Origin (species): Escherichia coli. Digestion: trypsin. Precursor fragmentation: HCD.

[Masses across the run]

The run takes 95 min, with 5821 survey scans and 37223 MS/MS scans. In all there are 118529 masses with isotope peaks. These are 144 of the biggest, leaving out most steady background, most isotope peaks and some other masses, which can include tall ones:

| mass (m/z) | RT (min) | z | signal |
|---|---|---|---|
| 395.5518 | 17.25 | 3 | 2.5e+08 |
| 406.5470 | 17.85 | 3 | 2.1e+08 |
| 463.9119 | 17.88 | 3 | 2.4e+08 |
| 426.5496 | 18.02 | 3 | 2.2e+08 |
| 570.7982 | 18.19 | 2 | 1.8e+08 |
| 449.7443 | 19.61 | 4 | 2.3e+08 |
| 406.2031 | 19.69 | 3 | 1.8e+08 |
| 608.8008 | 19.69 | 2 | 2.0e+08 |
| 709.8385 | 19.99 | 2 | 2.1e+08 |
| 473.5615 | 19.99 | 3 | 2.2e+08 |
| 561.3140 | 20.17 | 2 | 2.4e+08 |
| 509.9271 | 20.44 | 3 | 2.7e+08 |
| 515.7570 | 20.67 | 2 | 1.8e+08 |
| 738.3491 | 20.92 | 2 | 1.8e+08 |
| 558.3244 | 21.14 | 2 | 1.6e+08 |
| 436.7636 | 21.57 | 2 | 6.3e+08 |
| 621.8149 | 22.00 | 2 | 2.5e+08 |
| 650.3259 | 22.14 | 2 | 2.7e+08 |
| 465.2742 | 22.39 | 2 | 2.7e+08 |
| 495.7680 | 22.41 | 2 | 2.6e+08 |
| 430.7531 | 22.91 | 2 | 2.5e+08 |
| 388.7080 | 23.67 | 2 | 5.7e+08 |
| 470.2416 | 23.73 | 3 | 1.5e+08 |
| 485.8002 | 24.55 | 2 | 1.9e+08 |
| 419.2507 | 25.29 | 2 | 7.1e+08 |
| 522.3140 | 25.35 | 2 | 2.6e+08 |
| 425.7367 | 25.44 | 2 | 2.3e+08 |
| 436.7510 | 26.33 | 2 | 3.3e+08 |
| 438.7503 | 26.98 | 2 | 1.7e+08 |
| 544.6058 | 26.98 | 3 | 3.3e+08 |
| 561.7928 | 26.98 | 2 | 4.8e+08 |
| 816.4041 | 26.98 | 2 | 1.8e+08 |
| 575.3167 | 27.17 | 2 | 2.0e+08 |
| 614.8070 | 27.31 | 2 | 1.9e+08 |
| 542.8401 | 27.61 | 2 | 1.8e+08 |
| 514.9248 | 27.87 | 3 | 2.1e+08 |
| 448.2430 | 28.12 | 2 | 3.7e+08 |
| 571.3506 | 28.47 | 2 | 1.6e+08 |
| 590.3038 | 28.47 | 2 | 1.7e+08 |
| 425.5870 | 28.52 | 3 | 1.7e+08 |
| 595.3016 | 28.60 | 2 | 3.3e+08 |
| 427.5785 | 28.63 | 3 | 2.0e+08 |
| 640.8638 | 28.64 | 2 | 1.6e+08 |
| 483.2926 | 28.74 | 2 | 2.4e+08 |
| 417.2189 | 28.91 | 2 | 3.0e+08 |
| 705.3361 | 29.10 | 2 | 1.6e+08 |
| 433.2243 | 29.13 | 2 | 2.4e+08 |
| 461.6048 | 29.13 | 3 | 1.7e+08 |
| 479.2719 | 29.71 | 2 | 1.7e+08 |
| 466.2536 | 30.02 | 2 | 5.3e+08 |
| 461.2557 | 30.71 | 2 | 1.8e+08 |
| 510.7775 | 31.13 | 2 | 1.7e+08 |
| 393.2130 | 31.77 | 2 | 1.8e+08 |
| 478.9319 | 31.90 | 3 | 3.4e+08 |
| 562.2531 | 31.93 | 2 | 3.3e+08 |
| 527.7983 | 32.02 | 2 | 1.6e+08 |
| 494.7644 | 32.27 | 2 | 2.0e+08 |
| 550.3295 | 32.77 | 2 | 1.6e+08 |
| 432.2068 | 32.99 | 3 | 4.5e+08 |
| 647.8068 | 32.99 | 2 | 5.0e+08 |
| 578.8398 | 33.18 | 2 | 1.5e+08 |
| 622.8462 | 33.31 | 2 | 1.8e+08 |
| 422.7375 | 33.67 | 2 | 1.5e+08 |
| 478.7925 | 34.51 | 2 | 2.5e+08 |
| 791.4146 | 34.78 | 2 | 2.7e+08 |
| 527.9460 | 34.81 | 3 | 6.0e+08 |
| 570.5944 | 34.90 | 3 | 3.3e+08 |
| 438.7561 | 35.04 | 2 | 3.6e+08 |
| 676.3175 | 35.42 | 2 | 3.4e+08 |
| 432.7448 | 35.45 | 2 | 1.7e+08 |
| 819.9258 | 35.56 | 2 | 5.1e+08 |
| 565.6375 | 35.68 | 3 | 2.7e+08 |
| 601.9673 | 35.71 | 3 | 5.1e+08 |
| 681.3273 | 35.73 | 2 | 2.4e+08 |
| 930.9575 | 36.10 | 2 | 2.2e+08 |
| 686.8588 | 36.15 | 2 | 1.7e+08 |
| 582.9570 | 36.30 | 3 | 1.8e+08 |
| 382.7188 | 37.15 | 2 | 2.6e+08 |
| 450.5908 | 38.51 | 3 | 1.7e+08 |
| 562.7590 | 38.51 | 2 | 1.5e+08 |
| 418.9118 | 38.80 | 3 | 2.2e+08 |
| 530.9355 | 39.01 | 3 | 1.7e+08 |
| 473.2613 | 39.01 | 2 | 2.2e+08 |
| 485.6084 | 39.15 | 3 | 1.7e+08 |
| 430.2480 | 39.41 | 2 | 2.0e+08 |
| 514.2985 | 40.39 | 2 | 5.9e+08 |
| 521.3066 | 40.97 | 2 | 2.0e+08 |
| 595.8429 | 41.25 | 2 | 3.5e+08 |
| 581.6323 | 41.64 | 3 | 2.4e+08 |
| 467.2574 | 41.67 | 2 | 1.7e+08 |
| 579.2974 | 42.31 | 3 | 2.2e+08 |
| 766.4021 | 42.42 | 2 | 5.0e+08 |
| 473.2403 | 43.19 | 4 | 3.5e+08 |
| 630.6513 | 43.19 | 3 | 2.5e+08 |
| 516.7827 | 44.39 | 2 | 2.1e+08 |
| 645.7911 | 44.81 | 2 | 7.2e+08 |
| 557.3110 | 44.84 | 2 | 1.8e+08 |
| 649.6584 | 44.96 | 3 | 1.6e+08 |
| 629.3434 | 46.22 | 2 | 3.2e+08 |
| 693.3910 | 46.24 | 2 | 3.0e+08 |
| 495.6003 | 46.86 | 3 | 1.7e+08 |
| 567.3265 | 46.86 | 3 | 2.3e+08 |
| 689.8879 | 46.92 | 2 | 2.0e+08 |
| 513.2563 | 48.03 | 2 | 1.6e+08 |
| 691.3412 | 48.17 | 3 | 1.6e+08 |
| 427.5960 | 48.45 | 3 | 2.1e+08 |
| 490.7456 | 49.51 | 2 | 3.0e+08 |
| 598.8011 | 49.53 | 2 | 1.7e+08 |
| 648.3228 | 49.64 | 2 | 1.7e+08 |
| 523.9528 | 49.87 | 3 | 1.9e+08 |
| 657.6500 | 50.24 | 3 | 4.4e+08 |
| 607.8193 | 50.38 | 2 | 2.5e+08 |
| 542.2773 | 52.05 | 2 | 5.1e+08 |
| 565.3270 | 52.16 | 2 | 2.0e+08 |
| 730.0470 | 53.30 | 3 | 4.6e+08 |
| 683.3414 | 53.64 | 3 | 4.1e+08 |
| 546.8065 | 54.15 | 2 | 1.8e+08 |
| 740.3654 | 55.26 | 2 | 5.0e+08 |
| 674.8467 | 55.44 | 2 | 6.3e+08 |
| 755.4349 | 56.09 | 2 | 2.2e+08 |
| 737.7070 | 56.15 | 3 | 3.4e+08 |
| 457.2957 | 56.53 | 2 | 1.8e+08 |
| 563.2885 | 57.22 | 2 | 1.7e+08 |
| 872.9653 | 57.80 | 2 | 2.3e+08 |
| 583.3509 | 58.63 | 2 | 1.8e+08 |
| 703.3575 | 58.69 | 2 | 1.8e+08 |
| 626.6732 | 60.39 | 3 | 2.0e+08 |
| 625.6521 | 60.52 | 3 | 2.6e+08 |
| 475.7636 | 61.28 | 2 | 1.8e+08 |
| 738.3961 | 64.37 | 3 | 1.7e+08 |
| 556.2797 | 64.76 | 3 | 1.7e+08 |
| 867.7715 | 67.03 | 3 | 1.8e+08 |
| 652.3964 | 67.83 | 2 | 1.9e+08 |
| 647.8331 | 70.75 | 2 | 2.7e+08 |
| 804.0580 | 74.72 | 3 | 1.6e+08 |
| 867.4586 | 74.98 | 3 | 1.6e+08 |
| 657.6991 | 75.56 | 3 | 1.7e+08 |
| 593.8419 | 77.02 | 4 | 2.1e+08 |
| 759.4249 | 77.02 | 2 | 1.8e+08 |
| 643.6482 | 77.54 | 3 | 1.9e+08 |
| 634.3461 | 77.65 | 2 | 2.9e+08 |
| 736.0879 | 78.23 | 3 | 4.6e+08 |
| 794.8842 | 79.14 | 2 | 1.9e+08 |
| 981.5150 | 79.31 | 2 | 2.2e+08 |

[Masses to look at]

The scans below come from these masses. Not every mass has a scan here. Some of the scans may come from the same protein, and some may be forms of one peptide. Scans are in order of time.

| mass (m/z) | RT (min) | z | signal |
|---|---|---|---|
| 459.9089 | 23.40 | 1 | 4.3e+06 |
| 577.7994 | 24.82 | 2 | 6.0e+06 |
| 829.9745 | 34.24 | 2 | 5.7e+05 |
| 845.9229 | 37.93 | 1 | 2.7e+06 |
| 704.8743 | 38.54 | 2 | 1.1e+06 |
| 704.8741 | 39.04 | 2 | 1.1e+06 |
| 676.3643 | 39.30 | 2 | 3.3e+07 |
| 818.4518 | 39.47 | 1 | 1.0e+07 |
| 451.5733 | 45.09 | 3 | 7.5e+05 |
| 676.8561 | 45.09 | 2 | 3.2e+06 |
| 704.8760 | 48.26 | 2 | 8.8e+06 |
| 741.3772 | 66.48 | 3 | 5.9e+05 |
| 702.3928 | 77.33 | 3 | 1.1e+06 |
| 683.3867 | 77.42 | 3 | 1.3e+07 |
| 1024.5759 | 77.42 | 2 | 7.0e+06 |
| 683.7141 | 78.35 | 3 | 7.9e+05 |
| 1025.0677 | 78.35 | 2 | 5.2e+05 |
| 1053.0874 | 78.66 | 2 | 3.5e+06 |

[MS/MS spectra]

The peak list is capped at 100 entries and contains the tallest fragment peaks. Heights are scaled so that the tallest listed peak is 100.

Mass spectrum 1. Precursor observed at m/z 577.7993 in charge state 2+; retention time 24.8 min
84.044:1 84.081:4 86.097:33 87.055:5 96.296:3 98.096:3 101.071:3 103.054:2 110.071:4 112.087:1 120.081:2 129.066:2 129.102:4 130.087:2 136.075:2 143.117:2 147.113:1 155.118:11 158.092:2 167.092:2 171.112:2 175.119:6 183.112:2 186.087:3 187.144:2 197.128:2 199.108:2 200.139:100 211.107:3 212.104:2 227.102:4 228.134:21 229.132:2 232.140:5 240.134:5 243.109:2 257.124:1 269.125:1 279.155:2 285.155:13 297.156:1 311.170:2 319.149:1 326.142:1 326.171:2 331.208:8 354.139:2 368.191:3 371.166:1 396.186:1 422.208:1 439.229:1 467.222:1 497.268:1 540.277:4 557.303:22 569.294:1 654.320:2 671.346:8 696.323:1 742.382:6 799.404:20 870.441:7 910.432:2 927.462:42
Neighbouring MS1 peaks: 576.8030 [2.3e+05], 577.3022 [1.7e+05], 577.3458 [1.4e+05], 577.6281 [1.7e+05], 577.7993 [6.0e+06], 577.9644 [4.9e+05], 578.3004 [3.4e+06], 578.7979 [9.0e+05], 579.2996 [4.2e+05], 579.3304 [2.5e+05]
Hits:
#1 [Carbamidomethyl]-GLGAGANPEVGR | tentative, 55%
From: Cell division protein FtsZ (ftsZ, P0A9A8), if the peptide is right
Annotated peaks: a2 at 200.14, y10 at 927.46, imm. L/I at 86.10, y5 at 557.30, b2 at 228.13, y8 at 799.40, b3 at 285.16, y6 at 671.35, y3 at 331.21, y9 at 870.44, y1 at 175.12, y7 at 742.38, y2 at 232.14, a1 at 87.06, internal-PE at 227.10, y5-NH3 at 540.28, internal-GA-CO at 101.07, internal-AN at 186.09, y6-NH3 at 654.32, internal-PEV at 326.17, internal-GA at 129.07, internal-LG-CO at 143.12, y1-NH3 at 158.09, internal-GAN at 243.11, internal-LG at 171.11, internal-NP at 212.10, y10-NH3 at 910.43, internal-PE-CO at 199.11, internal-GAGA at 257.12, imm. E-H2O at 84.04, imm. R-NH3 at 112.09

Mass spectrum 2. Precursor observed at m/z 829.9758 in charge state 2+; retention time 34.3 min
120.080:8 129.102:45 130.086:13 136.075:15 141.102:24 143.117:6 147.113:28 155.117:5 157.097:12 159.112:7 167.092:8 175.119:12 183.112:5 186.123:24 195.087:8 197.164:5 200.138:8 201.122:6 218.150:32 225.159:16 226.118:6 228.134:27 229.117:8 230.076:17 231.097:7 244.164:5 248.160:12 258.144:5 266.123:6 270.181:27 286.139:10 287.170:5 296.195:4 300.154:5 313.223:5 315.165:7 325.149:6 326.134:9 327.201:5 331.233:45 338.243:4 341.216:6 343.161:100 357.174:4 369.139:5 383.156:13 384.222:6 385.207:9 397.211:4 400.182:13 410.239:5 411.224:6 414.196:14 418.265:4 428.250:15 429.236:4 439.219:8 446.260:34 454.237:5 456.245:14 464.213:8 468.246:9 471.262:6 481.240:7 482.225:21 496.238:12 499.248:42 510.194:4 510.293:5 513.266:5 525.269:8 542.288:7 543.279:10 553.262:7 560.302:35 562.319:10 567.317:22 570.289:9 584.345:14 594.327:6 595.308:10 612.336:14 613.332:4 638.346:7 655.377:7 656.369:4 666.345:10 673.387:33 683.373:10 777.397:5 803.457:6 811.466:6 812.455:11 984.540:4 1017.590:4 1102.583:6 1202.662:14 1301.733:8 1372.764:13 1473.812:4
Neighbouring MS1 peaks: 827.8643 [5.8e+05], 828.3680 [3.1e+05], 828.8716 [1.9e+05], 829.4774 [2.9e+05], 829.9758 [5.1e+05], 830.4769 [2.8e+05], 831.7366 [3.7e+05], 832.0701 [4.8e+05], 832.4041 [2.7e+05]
Hits:
#1 K[Carbamidomethyl]TAVGQTIQIGSGITK | doubtful, 25%
#2 [Carbamidomethyl]-KTAVGQTIQIGSGITK | doubtful, 15%
The site of the modification is ambiguous.
From: Cell division protein FtsZ (ftsZ, P0A9A8), if the peptide is right
Annotated peaks (top candidate): y1-H2O at 129.10, y1 at 147.11, b12-H2O²⁺ at 612.34, y12 at 1202.66, y1-NH3 at 130.09, y14 at 1372.76, y2 at 248.16, y6 at 562.32, y13 at 1301.73, y8 at 803.46, b2 at 287.17, y4 at 418.27, y10 at 1017.59, b9 at 984.54, y15 at 1473.81

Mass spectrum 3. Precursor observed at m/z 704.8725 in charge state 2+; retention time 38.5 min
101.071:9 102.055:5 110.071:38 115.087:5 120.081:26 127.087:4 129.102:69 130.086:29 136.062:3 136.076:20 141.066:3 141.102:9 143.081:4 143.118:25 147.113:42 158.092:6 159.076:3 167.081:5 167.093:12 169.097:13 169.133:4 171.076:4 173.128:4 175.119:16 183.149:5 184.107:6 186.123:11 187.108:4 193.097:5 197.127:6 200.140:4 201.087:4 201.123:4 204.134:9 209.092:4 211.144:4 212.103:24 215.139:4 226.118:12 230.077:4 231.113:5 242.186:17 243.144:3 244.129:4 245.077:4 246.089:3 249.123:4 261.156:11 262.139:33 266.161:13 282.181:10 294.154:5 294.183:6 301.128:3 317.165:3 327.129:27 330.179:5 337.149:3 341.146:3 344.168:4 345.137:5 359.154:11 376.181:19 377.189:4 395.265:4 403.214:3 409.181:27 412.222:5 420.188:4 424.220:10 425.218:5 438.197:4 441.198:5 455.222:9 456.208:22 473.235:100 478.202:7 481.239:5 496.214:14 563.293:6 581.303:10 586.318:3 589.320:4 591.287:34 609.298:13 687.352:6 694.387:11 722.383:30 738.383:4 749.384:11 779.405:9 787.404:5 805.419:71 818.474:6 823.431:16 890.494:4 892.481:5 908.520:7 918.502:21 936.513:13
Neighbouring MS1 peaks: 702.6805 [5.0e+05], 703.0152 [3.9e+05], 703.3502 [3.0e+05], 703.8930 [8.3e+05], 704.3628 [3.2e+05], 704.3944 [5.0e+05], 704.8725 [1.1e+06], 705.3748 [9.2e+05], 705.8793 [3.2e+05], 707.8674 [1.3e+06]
Hits:
#1 [Carbamidomethyl]-HVDSLITIPNDK | leaning, 70%
From: Cell division protein FtsZ (ftsZ, P0A9A8), if the peptide is right
Annotated peaks: y4 at 473.24, b7-H2O at 805.42, y1-H2O at 129.10, y1 at 147.11, imm. H at 110.07, b5-H2O at 591.29, y2 at 262.14, b6 at 722.38, y1-NH3 at 130.09, internal-PND at 327.13, b3 at 409.18, internal-PN at 212.10, y4-NH3 at 456.21, b8-H2O at 918.50, y3 at 376.18, b7 at 823.43, b4 at 496.21, a2 at 266.16, b5 at 609.30, b8 at 936.51, a1 at 167.09, a6 at 694.39, y3-NH3 at 359.15, a5 at 581.30, y4-H2O at 455.22, a8 at 908.52, b4-H2O at 478.20, internal-PN-CO at 184.11, internal-IT-H2O at 197.13, b7²⁺ at 412.22, b2 at 294.15, internal-IP-CO at 183.15, y2-H2O at 244.13, internal-SL at 201.12, internal-IT at 215.14, internal-SL-CO at 173.13, internal-IP at 211.14, internal-ND at 230.08, y5 at 586.32, b7-H2O²⁺ at 403.21

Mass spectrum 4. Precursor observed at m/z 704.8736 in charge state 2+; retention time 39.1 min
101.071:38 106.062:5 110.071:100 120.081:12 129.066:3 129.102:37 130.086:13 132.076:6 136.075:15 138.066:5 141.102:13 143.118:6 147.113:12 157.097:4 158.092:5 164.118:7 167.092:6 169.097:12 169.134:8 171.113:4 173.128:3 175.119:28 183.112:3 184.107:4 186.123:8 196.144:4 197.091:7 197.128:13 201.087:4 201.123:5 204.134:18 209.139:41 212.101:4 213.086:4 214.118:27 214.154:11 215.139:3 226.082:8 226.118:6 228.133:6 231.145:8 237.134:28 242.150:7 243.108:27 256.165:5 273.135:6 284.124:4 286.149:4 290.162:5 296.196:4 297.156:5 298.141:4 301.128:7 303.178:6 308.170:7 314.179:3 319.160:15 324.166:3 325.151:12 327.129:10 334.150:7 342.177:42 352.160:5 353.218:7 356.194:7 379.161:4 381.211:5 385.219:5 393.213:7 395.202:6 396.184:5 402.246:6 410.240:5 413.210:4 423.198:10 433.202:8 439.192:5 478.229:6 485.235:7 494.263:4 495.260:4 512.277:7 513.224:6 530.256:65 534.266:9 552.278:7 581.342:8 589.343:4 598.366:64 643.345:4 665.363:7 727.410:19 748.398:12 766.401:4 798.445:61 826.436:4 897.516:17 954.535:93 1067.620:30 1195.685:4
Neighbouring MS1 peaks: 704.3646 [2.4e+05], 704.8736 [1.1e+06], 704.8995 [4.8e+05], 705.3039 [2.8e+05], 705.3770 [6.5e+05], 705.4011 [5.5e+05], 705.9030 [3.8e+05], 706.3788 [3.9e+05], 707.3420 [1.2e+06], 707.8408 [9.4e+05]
Hits:
#1 HVDSLITIPND[Carbamidomethyl]K | leaning, 75%
From: Cell division protein FtsZ (ftsZ, P0A9A8), if the peptide is right
Annotated peaks: imm. H at 110.07, y4 at 530.26, a2 at 209.14, y1-H2O at 129.10, b2 at 237.13, y2 at 319.16, y1-NH3 at 130.09, y1 at 147.11, b7-H2O at 748.40, b5-H2O at 534.27, y3 at 433.20, b6 at 665.36, b5 at 552.28, b3-H2O at 334.15, y4-NH3 at 513.22, b3 at 352.16, b4 at 439.19, y5 at 643.35, b7 at 766.40, a3 at 324.17

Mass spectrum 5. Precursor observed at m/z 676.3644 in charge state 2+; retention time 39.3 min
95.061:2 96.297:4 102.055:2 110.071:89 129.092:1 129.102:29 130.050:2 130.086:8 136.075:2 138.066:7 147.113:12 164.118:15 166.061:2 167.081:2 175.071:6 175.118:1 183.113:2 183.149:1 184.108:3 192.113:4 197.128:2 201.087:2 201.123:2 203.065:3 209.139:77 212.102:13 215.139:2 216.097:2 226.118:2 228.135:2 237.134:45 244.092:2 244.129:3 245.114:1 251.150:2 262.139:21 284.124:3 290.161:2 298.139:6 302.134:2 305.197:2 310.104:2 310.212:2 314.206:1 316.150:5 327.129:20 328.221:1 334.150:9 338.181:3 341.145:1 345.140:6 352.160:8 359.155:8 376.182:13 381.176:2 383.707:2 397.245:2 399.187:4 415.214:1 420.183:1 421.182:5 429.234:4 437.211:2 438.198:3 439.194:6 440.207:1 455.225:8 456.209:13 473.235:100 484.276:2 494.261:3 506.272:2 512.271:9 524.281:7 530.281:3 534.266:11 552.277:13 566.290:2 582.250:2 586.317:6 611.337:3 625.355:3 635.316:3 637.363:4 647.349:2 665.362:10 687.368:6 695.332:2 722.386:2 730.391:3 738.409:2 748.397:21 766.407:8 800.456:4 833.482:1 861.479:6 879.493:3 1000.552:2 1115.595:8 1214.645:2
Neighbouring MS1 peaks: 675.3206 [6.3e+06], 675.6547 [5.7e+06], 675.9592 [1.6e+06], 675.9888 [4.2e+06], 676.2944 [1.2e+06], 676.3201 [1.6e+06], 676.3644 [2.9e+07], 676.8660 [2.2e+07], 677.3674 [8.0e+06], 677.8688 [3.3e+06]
Hits:
#1 HVDSLITIPNDK | confident, 99%
From: Cell division protein FtsZ (ftsZ, P0A9A8)
Annotated peaks: y4 at 473.24, imm. H at 110.07, a2 at 209.14, b2 at 237.13, y1-H2O at 129.10, y2 at 262.14, b7-H2O at 748.40, internal-PND at 327.13, y4-NH3 at 456.21, internal-PN at 212.10, y3 at 376.18, b5 at 552.28, y1 at 147.11, b5-H2O at 534.27, b6 at 665.36, b3-H2O at 334.15, y1-NH3 at 130.09, y4-H2O at 455.23, y10 at 1115.60, b7 at 766.41, b3 at 352.16, y3-NH3 at 359.16, a5 at 524.28, internal-DSL-H2O at 298.14, b8-H2O at 861.48, internal-DS-CO at 175.07, y6 at 687.37, b4 at 439.19, y5 at 586.32, internal-DSL at 316.15, b4-H2O at 421.18, internal-DSLI at 429.23, y7 at 800.46, a6 at 637.36, y2-H2O at 244.13, b8 at 879.49, internal-DS at 203.07, internal-VDS-H2O at 284.12, internal-PN-CO at 184.11, internal-IT-H2O at 197.13, internal-IT at 215.14, b6-H2O at 647.35, internal-LIT-H2O at 310.21, internal-VDS at 302.13, b7²⁺ at 383.71, internal-SL-H2O at 183.11, internal-SL at 201.12, a7 at 738.41, internal-LIT at 328.22, y2-NH3 at 245.11, internal-SLI at 314.21

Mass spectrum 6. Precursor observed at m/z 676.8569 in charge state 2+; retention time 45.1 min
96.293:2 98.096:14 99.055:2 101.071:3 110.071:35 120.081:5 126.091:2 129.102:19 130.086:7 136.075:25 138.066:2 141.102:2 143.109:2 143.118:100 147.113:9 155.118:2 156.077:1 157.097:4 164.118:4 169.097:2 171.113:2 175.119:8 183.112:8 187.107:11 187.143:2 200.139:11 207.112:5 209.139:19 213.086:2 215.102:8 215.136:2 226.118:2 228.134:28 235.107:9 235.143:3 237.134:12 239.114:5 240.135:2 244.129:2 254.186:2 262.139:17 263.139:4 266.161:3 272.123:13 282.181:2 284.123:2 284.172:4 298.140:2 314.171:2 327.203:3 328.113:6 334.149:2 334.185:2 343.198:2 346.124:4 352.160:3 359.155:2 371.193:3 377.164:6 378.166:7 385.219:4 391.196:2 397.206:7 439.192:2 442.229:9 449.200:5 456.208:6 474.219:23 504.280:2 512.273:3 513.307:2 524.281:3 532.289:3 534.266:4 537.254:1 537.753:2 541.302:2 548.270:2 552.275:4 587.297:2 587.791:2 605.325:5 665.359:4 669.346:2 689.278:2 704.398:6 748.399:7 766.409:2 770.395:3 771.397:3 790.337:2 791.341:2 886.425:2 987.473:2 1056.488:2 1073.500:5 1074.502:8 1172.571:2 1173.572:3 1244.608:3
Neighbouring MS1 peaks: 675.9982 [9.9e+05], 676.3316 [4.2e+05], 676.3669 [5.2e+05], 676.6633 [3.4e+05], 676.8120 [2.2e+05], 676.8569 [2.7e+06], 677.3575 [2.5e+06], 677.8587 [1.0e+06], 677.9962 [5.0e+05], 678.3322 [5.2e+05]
Against scan 5, this peptide measures about 0.98 Da heavier. Recurring here: that scan's b2, b3, b4, b5, b6, b7, y1 and y2. Shifted by that mass: scan 5's y3 to 377.16, y4 to 474.22, y5 to 587.30.
Hits:
#1 HVDSLITIPN[Deamidated]DK | confident, 99%
From: Cell division protein FtsZ (ftsZ, P0A9A8)
Annotated peaks: imm. H at 110.07, y4 at 474.22, a2 at 209.14, y1-H2O at 129.10, y2 at 262.14, b2 at 237.13, y1 at 147.11, y1-NH3 at 130.09, b7-H2O at 748.40, internal-PN[Deamidated]D at 328.11, y4-H2O at 456.21, y3 at 377.16, b5-H2O at 534.27, b5 at 552.28, b6 at 665.36, a5 at 524.28, b3 at 352.16, y5 at 587.30, b4 at 439.19, b7 at 766.41, b3-H2O at 334.15, y2-H2O at 244.13, y3-H2O at 359.16

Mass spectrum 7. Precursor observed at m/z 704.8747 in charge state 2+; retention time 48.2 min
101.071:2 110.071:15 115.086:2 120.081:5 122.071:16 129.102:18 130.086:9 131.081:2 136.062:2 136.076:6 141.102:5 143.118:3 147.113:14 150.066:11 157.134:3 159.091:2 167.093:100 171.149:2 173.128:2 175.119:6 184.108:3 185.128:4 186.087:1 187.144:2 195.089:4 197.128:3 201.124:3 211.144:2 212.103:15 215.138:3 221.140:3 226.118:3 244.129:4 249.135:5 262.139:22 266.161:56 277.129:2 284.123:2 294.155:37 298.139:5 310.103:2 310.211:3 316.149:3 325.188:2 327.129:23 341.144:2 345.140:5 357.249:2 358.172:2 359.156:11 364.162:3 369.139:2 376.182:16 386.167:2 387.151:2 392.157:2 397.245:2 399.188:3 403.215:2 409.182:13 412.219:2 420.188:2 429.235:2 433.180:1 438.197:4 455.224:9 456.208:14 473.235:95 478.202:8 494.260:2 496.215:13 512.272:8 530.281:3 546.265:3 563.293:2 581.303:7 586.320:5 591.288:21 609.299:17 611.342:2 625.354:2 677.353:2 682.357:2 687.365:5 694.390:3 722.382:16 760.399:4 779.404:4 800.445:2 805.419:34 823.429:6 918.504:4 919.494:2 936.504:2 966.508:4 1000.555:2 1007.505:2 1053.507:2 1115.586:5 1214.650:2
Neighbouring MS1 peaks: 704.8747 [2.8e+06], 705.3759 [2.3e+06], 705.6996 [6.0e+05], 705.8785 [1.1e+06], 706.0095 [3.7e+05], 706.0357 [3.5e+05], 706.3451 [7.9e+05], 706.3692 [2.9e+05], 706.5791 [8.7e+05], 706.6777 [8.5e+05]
Against scan 5, this peptide measures about 57.02 Da heavier. Shared peaks include scan 5's y1, y2, y3, y4, y5, y6, y7 and y10. Moved by the same mass: scan 5's b2 to 294.16, b3 to 409.18, b4 to 496.22, b5 to 609.30, b6 to 722.38.
Hits:
#1 [Carbamidomethyl]-HVDSLITIPNDK | leaning, 75%
#2 H[Carbamidomethyl]VDSLITIPNDK | doubtful, 15%
The site of the modification is ambiguous.
From: Cell division protein FtsZ (ftsZ, P0A9A8)
Annotated peaks (top candidate): a1 at 167.09, y4 at 473.24, a2 at 266.16, b2 at 294.16, b7-H2O at 805.42, internal-PND at 327.13, y2 at 262.14, b5-H2O at 591.29, y1-H2O at 129.10, b5 at 609.30, y3 at 376.18, b6 at 722.38, internal-PN at 212.10, imm. H at 110.07, y1 at 147.11, y4-NH3 at 456.21, b3 at 409.18, b4 at 496.22, y3-NH3 at 359.16, y1-NH3 at 130.09, y4-H2O at 455.22, b4-H2O at 478.20, a5 at 581.30, b7 at 823.43, y5 at 586.32, y10 at 1115.59, y6 at 687.37, internal-DSL-H2O at 298.14, b1 at 195.09, y2-H2O at 244.13, b8-H2O at 918.50, internal-DSL at 316.15, internal-PN-CO at 184.11, a6 at 694.39, internal-IT at 215.14, internal-SL at 201.12, internal-IT-H2O at 197.13, internal-DSLI at 429.24, internal-SL-CO at 173.13, b7²⁺ at 412.22, y7 at 800.45, b7-H2O²⁺ at 403.22, y11 at 1214.65, internal-IT-CO at 187.14, internal-IPN at 325.19, internal-IP at 211.14, y3-H2O at 358.17

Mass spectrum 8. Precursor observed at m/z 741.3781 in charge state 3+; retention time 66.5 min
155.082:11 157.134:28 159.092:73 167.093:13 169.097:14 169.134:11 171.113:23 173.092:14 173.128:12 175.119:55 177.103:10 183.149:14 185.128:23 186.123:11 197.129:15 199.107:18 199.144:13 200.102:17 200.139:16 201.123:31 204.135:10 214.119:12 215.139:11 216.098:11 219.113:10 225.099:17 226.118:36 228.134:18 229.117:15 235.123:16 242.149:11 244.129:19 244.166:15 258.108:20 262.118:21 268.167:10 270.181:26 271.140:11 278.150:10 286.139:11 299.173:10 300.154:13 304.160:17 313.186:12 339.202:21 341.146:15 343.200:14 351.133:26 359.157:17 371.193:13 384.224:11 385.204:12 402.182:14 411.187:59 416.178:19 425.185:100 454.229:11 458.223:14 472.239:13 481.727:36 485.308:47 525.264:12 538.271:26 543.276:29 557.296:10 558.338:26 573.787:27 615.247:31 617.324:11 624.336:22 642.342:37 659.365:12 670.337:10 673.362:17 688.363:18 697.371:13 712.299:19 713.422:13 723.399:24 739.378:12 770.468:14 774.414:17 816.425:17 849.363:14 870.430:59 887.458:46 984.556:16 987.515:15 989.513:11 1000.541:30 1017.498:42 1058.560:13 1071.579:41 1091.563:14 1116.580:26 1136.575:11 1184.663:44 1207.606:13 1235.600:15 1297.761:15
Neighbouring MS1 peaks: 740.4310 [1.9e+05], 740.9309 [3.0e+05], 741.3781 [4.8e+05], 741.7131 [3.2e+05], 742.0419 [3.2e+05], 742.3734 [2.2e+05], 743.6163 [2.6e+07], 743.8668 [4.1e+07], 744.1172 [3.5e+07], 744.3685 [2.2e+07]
Hits: unidentified

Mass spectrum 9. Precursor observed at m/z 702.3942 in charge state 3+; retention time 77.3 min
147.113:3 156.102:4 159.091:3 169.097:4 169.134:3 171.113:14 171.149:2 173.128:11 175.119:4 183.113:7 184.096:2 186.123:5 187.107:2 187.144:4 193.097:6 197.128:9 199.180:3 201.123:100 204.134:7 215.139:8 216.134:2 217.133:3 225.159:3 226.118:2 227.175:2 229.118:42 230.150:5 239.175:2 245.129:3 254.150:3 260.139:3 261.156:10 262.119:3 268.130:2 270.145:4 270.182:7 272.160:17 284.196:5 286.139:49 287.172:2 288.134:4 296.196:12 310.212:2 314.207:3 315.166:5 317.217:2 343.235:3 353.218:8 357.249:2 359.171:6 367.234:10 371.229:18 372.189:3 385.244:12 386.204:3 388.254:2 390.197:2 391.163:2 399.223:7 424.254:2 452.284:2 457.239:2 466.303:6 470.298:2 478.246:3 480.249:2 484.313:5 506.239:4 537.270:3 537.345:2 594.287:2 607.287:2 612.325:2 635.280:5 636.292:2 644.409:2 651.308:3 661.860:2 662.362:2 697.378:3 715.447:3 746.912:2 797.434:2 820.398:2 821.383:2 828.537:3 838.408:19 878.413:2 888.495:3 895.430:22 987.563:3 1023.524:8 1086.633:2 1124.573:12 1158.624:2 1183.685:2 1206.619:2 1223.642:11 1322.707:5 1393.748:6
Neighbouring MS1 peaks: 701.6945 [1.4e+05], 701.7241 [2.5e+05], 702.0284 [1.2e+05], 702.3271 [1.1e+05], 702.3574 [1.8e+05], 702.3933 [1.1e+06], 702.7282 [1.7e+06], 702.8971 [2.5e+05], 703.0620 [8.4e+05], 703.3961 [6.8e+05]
Hits:
#1 DLGILTVAVVTK[Carbamidomethyl]PFNFEGK | tentative, 55%
#2 DLGILTVAVVTKPFNFEGK[Carbamidomethyl] | doubtful, 10%
#3 DLGILTVAVVTKPFNFE[Carbamidomethyl]GK | doubtful, 5%
The site of the modification is ambiguous.
From: Cell division protein FtsZ (ftsZ, P0A9A8), if the peptide is right
Annotated peaks (top candidate): a2 at 201.12, b3 at 286.14, b2 at 229.12, y7 at 838.41, a4 at 371.23, internal-TVA at 272.16, internal-LG at 171.11, internal-LTV-H2O at 296.20, internal-GILT at 385.24, y9 at 1124.57, y10 at 1223.64, internal-LT-H2O at 197.13, internal-LT at 215.14, y8 at 1023.52, internal-VAV at 270.18, y2 at 204.13, b4 at 399.22, internal-PFN at 359.17, y12 at 1393.75, internal-PFNFE at 635.28, y2-H2O at 186.12, internal-LGI at 284.20, y11 at 1322.71, y3-H2O at 315.17, internal-LT-CO at 187.14, internal-PFNF at 506.24, internal-LTV at 314.21, internal-TVA-H2O at 254.15, y1 at 147.11, internal-PF at 245.13, internal-IL-CO at 199.18, y12²⁺ at 697.38, internal-FN at 262.12, internal-PF-CO at 217.13, y5 at 594.29, y7-H2O at 820.40, y7-NH3 at 821.38, internal-TK[Carbamidomethyl] at 287.17, y4 at 480.25, internal-IL at 227.18, y10²⁺ at 612.33, y14²⁺ at 797.43, y11²⁺ isotope at 662.36, internal-NFE at 391.16, y2-NH3 at 187.11, y10-NH3 at 1206.62, b3-H2O at 268.13, y13²⁺ at 746.91, y11²⁺ at 661.86

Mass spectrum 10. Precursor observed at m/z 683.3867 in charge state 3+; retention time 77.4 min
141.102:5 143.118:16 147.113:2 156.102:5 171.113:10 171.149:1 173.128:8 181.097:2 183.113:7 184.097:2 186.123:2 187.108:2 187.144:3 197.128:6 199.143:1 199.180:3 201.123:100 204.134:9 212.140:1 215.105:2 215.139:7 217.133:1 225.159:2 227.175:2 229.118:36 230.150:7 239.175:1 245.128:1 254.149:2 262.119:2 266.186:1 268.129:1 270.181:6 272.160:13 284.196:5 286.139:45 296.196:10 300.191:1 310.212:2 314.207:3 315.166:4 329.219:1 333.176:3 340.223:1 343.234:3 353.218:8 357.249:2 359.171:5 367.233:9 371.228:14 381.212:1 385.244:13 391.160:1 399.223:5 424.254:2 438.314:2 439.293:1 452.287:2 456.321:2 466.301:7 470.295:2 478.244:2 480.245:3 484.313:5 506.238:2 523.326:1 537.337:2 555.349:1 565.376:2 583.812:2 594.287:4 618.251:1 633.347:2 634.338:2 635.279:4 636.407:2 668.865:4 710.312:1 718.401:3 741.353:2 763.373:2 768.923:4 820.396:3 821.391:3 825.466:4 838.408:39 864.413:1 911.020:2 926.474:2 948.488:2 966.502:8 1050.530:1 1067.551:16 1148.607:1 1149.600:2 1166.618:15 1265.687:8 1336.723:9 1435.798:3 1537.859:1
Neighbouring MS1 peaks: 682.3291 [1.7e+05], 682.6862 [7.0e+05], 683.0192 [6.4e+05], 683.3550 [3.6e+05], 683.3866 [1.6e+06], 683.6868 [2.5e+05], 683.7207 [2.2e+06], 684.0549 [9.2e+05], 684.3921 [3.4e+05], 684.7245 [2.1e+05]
Hits:
#1 DLGILTVAVVTKPFNFEGK | confident, 99%
From: Cell division protein FtsZ (ftsZ, P0A9A8)
Annotated peaks: a2 at 201.12, b3 at 286.14, y7 at 838.41, b2 at 229.12, internal-LG-CO at 143.12, y9 at 1067.55, y10 at 1166.62, a4 at 371.23, internal-TVA at 272.16, internal-GILT at 385.24, internal-LG at 171.11, internal-LTV-H2O at 296.20, y12 at 1336.72, y2 at 204.13, y11 at 1265.69, y8 at 966.50, internal-TK at 230.15, internal-LT at 215.14, internal-VAV at 270.18, internal-LT-H2O at 197.13, b4 at 399.22, internal-PFN at 359.17, internal-LGI at 284.20, y12²⁺ at 668.87, internal-PFNFE at 635.28, y5 at 594.29, y14²⁺ at 768.92, y15²⁺ at 825.47, y3-H2O at 315.17, internal-LT-CO at 187.14, internal-LTV at 314.21, y4 at 480.25, y13 at 1435.80, y7-H2O at 820.40, y13²⁺ at 718.40, y3 at 333.18, internal-IL-CO at 199.18, y1 at 147.11, internal-PFNF at 506.24, y10²⁺ at 583.81, y11²⁺ at 633.35, y2-H2O at 186.12, internal-TVA-H2O at 254.15, y6 at 741.35, y2-NH3 at 187.11, internal-IL at 227.18, y10-NH3 at 1149.60, internal-FN at 262.12, y8-H2O at 948.49, internal-PF at 245.13, y9-NH3 at 1050.53, internal-VV-CO at 171.15, internal-VTK at 329.22, b3-H2O at 268.13, b4-H2O at 381.21, internal-TK-H2O at 212.14, internal-VV at 199.14, internal-PF-CO at 217.13, y10-H2O at 1148.61, internal-NFE at 391.16, internal-VVT at 300.19

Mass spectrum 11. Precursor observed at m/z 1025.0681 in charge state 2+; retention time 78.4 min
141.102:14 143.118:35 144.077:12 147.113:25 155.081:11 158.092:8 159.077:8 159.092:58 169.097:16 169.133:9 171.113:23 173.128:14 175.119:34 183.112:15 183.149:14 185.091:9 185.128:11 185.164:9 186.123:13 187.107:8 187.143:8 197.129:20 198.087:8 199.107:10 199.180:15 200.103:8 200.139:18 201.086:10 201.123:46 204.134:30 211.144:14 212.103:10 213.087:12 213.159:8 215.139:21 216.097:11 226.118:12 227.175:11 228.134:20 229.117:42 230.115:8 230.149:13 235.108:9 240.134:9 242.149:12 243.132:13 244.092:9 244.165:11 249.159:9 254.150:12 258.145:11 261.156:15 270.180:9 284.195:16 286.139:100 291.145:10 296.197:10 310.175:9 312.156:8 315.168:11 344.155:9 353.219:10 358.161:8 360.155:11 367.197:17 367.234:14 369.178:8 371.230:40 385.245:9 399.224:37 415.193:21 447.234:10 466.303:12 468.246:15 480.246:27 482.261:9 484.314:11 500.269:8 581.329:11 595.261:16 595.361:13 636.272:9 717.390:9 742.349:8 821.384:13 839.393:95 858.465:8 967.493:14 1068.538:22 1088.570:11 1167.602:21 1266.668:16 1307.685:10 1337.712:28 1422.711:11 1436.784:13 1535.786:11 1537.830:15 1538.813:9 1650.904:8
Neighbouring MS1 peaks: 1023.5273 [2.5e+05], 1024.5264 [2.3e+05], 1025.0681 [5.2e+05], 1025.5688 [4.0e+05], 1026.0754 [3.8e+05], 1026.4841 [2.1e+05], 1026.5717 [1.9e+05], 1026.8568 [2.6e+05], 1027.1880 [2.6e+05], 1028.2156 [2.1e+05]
Compared with scan 10, this peptide measures about 0.98 Da heavier. The peaks in common include scan 10's b2, b3, b4, y1, y2 and y4. Moved by the same mass: that scan's y6 to 742.35, y7 to 839.39, y8 to 967.49, y9 to 1068.54, y10 to 1167.60.
Hits:
#1 DLGILTVAVVTKPFN[Deamidated]FEGK | confident, 98%
From: Cell division protein FtsZ (ftsZ, P0A9A8)
Annotated peaks: b3 at 286.14, y7 at 839.39, a2 at 201.12, b2 at 229.12, a4 at 371.23, b4 at 399.22, y2 at 204.13, y12 at 1337.71, y4 at 480.25, y1 at 147.11, y9 at 1068.54, y10 at 1167.60, y11 at 1266.67, internal-LGI at 284.20, y14 at 1537.83, y8 at 967.49, y13 at 1436.78, y7-H2O at 821.38, y2-H2O at 186.12, internal-PFN[Deamidated] at 360.16, a3 at 258.15, y3-H2O at 315.17, internal-GILT at 385.25, internal-VAV at 270.18, y2-NH3 at 187.11, y6 at 742.35, y15 at 1650.90

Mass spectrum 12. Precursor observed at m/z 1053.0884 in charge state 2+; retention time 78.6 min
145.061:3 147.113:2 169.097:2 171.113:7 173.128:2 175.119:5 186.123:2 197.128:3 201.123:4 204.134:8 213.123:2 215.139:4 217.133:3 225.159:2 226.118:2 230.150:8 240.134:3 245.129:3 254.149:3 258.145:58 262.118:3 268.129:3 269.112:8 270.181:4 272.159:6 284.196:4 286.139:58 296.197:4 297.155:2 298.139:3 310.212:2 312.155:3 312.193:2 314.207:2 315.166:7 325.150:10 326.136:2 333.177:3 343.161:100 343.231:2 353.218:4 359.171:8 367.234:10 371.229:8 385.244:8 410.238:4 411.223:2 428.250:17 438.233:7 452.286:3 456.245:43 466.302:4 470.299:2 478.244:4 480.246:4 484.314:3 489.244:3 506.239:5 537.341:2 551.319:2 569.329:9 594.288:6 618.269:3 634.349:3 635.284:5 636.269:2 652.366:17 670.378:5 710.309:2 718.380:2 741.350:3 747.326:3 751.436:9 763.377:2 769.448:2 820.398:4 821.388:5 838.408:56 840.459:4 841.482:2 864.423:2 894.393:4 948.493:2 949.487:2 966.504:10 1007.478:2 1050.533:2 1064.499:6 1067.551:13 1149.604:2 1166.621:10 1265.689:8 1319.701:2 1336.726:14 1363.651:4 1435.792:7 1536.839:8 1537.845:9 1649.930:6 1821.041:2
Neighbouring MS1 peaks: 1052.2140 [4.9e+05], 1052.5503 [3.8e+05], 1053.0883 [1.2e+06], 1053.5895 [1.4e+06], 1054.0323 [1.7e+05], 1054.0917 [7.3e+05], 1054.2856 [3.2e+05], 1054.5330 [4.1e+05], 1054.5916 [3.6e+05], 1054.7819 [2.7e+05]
Against scan 10, this peptide measures about 57.02 Da heavier. The peaks in common include scan 10's y6, y7, y8, y9, y10, y11, y12 and y13. Shifted by that mass: scan 10's b2 to 286.14, b3 to 343.16, b4 to 456.25.
Hits:
#1 [Carbamidomethyl]-DLGILTVAVVTKPFNFEGK | leaning, 70%
From: Cell division protein FtsZ (ftsZ, P0A9A8), if the peptide is right
Annotated peaks: b3 at 343.16, b2 at 286.14, a2 at 258.15, y7 at 838.41, b4 at 456.25, b6-H2O at 652.37, a4 at 428.25, y12 at 1336.73, y9 at 1067.55, b3-H2O at 325.15, y10 at 1166.62, y8 at 966.50, b7-H2O at 751.44, b5 at 569.33, y14 isotope at 1537.85, y11 at 1265.69, internal-GILT at 385.24, internal-PFN at 359.17, y14 at 1536.84, internal-TVAV at 371.23, internal-TK at 230.15, y2 at 204.13, b4-H2O at 438.23, a3 at 315.17, internal-LG at 171.11, y13 at 1435.79, y5 at 594.29, y15 at 1649.93, internal-TVA at 272.16, internal-PFNF at 506.24, internal-PFNFE at 635.28, y7-NH3 at 821.39, b6 at 670.38, internal-LT at 215.14, y7-H2O at 820.40, y4 at 480.25, internal-TV at 201.12, internal-VAV at 270.18, internal-LGI at 284.20, internal-LTV-H2O at 296.20, internal-LT-H2O at 197.13, y3 at 333.18, a1 at 145.06, internal-PF at 245.13, b2-H2O at 268.13, internal-TVA-H2O at 254.15, internal-PF-CO at 217.13, y6 at 741.35, internal-FN at 262.12, y2-H2O at 186.12, internal-TV-CO at 173.13, b5-H2O at 551.32, y1 at 147.11, y12-NH3 at 1319.70, y8-H2O at 948.49, b7 at 769.45, internal-LTV at 314.21, y9-NH3 at 1050.53

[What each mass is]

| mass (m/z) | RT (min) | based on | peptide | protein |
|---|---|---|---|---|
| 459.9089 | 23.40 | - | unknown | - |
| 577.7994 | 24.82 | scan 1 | [Carbamidomethyl]-GLGAGANPEVGR (uncertain) | ftsZ, if the peptide is right |
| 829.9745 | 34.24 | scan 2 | K[Carbamidomethyl]TAVGQTIQIGSGITK (only a guess) | ftsZ, if the peptide is right |
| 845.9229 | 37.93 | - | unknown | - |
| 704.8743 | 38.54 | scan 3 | [Carbamidomethyl]-HVDSLITIPNDK (uncertain) | ftsZ, if the peptide is right |
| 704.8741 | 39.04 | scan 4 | HVDSLITIPND[Carbamidomethyl]K (uncertain) | ftsZ, if the peptide is right |
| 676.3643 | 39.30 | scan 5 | HVDSLITIPNDK | ftsZ |
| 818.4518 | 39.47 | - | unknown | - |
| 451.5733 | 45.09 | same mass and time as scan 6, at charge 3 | HVDSLITIPN[Deamidated]DK | ftsZ |
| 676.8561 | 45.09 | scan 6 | HVDSLITIPN[Deamidated]DK | ftsZ |
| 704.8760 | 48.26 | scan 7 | [Carbamidomethyl]-HVDSLITIPNDK (site uncertain) | ftsZ |
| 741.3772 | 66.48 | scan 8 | unknown | - |
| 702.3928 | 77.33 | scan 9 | DLGILTVAVVTK[Carbamidomethyl]PFNFEGK (uncertain) | ftsZ, if the peptide is right |
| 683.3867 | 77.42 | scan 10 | DLGILTVAVVTKPFNFEGK | ftsZ |
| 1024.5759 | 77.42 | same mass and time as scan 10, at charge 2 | DLGILTVAVVTKPFNFEGK | ftsZ |
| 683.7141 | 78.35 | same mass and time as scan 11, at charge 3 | DLGILTVAVVTKPFN[Deamidated]FEGK | ftsZ |
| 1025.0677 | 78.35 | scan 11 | DLGILTVAVVTKPFN[Deamidated]FEGK | ftsZ |
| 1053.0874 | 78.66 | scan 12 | [Carbamidomethyl]-DLGILTVAVVTKPFNFEGK (uncertain) | ftsZ, if the peptide is right |

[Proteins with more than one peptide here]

- Scans 5, 6, 7, 10 and 11: 2 peptides of Cell division protein FtsZ (ftsZ, P0A9A8). These scans cover residues 122-140 and 156-167 of its 383 residues. Scans 1, 2, 3, 4, 9 and 12 may belong here too.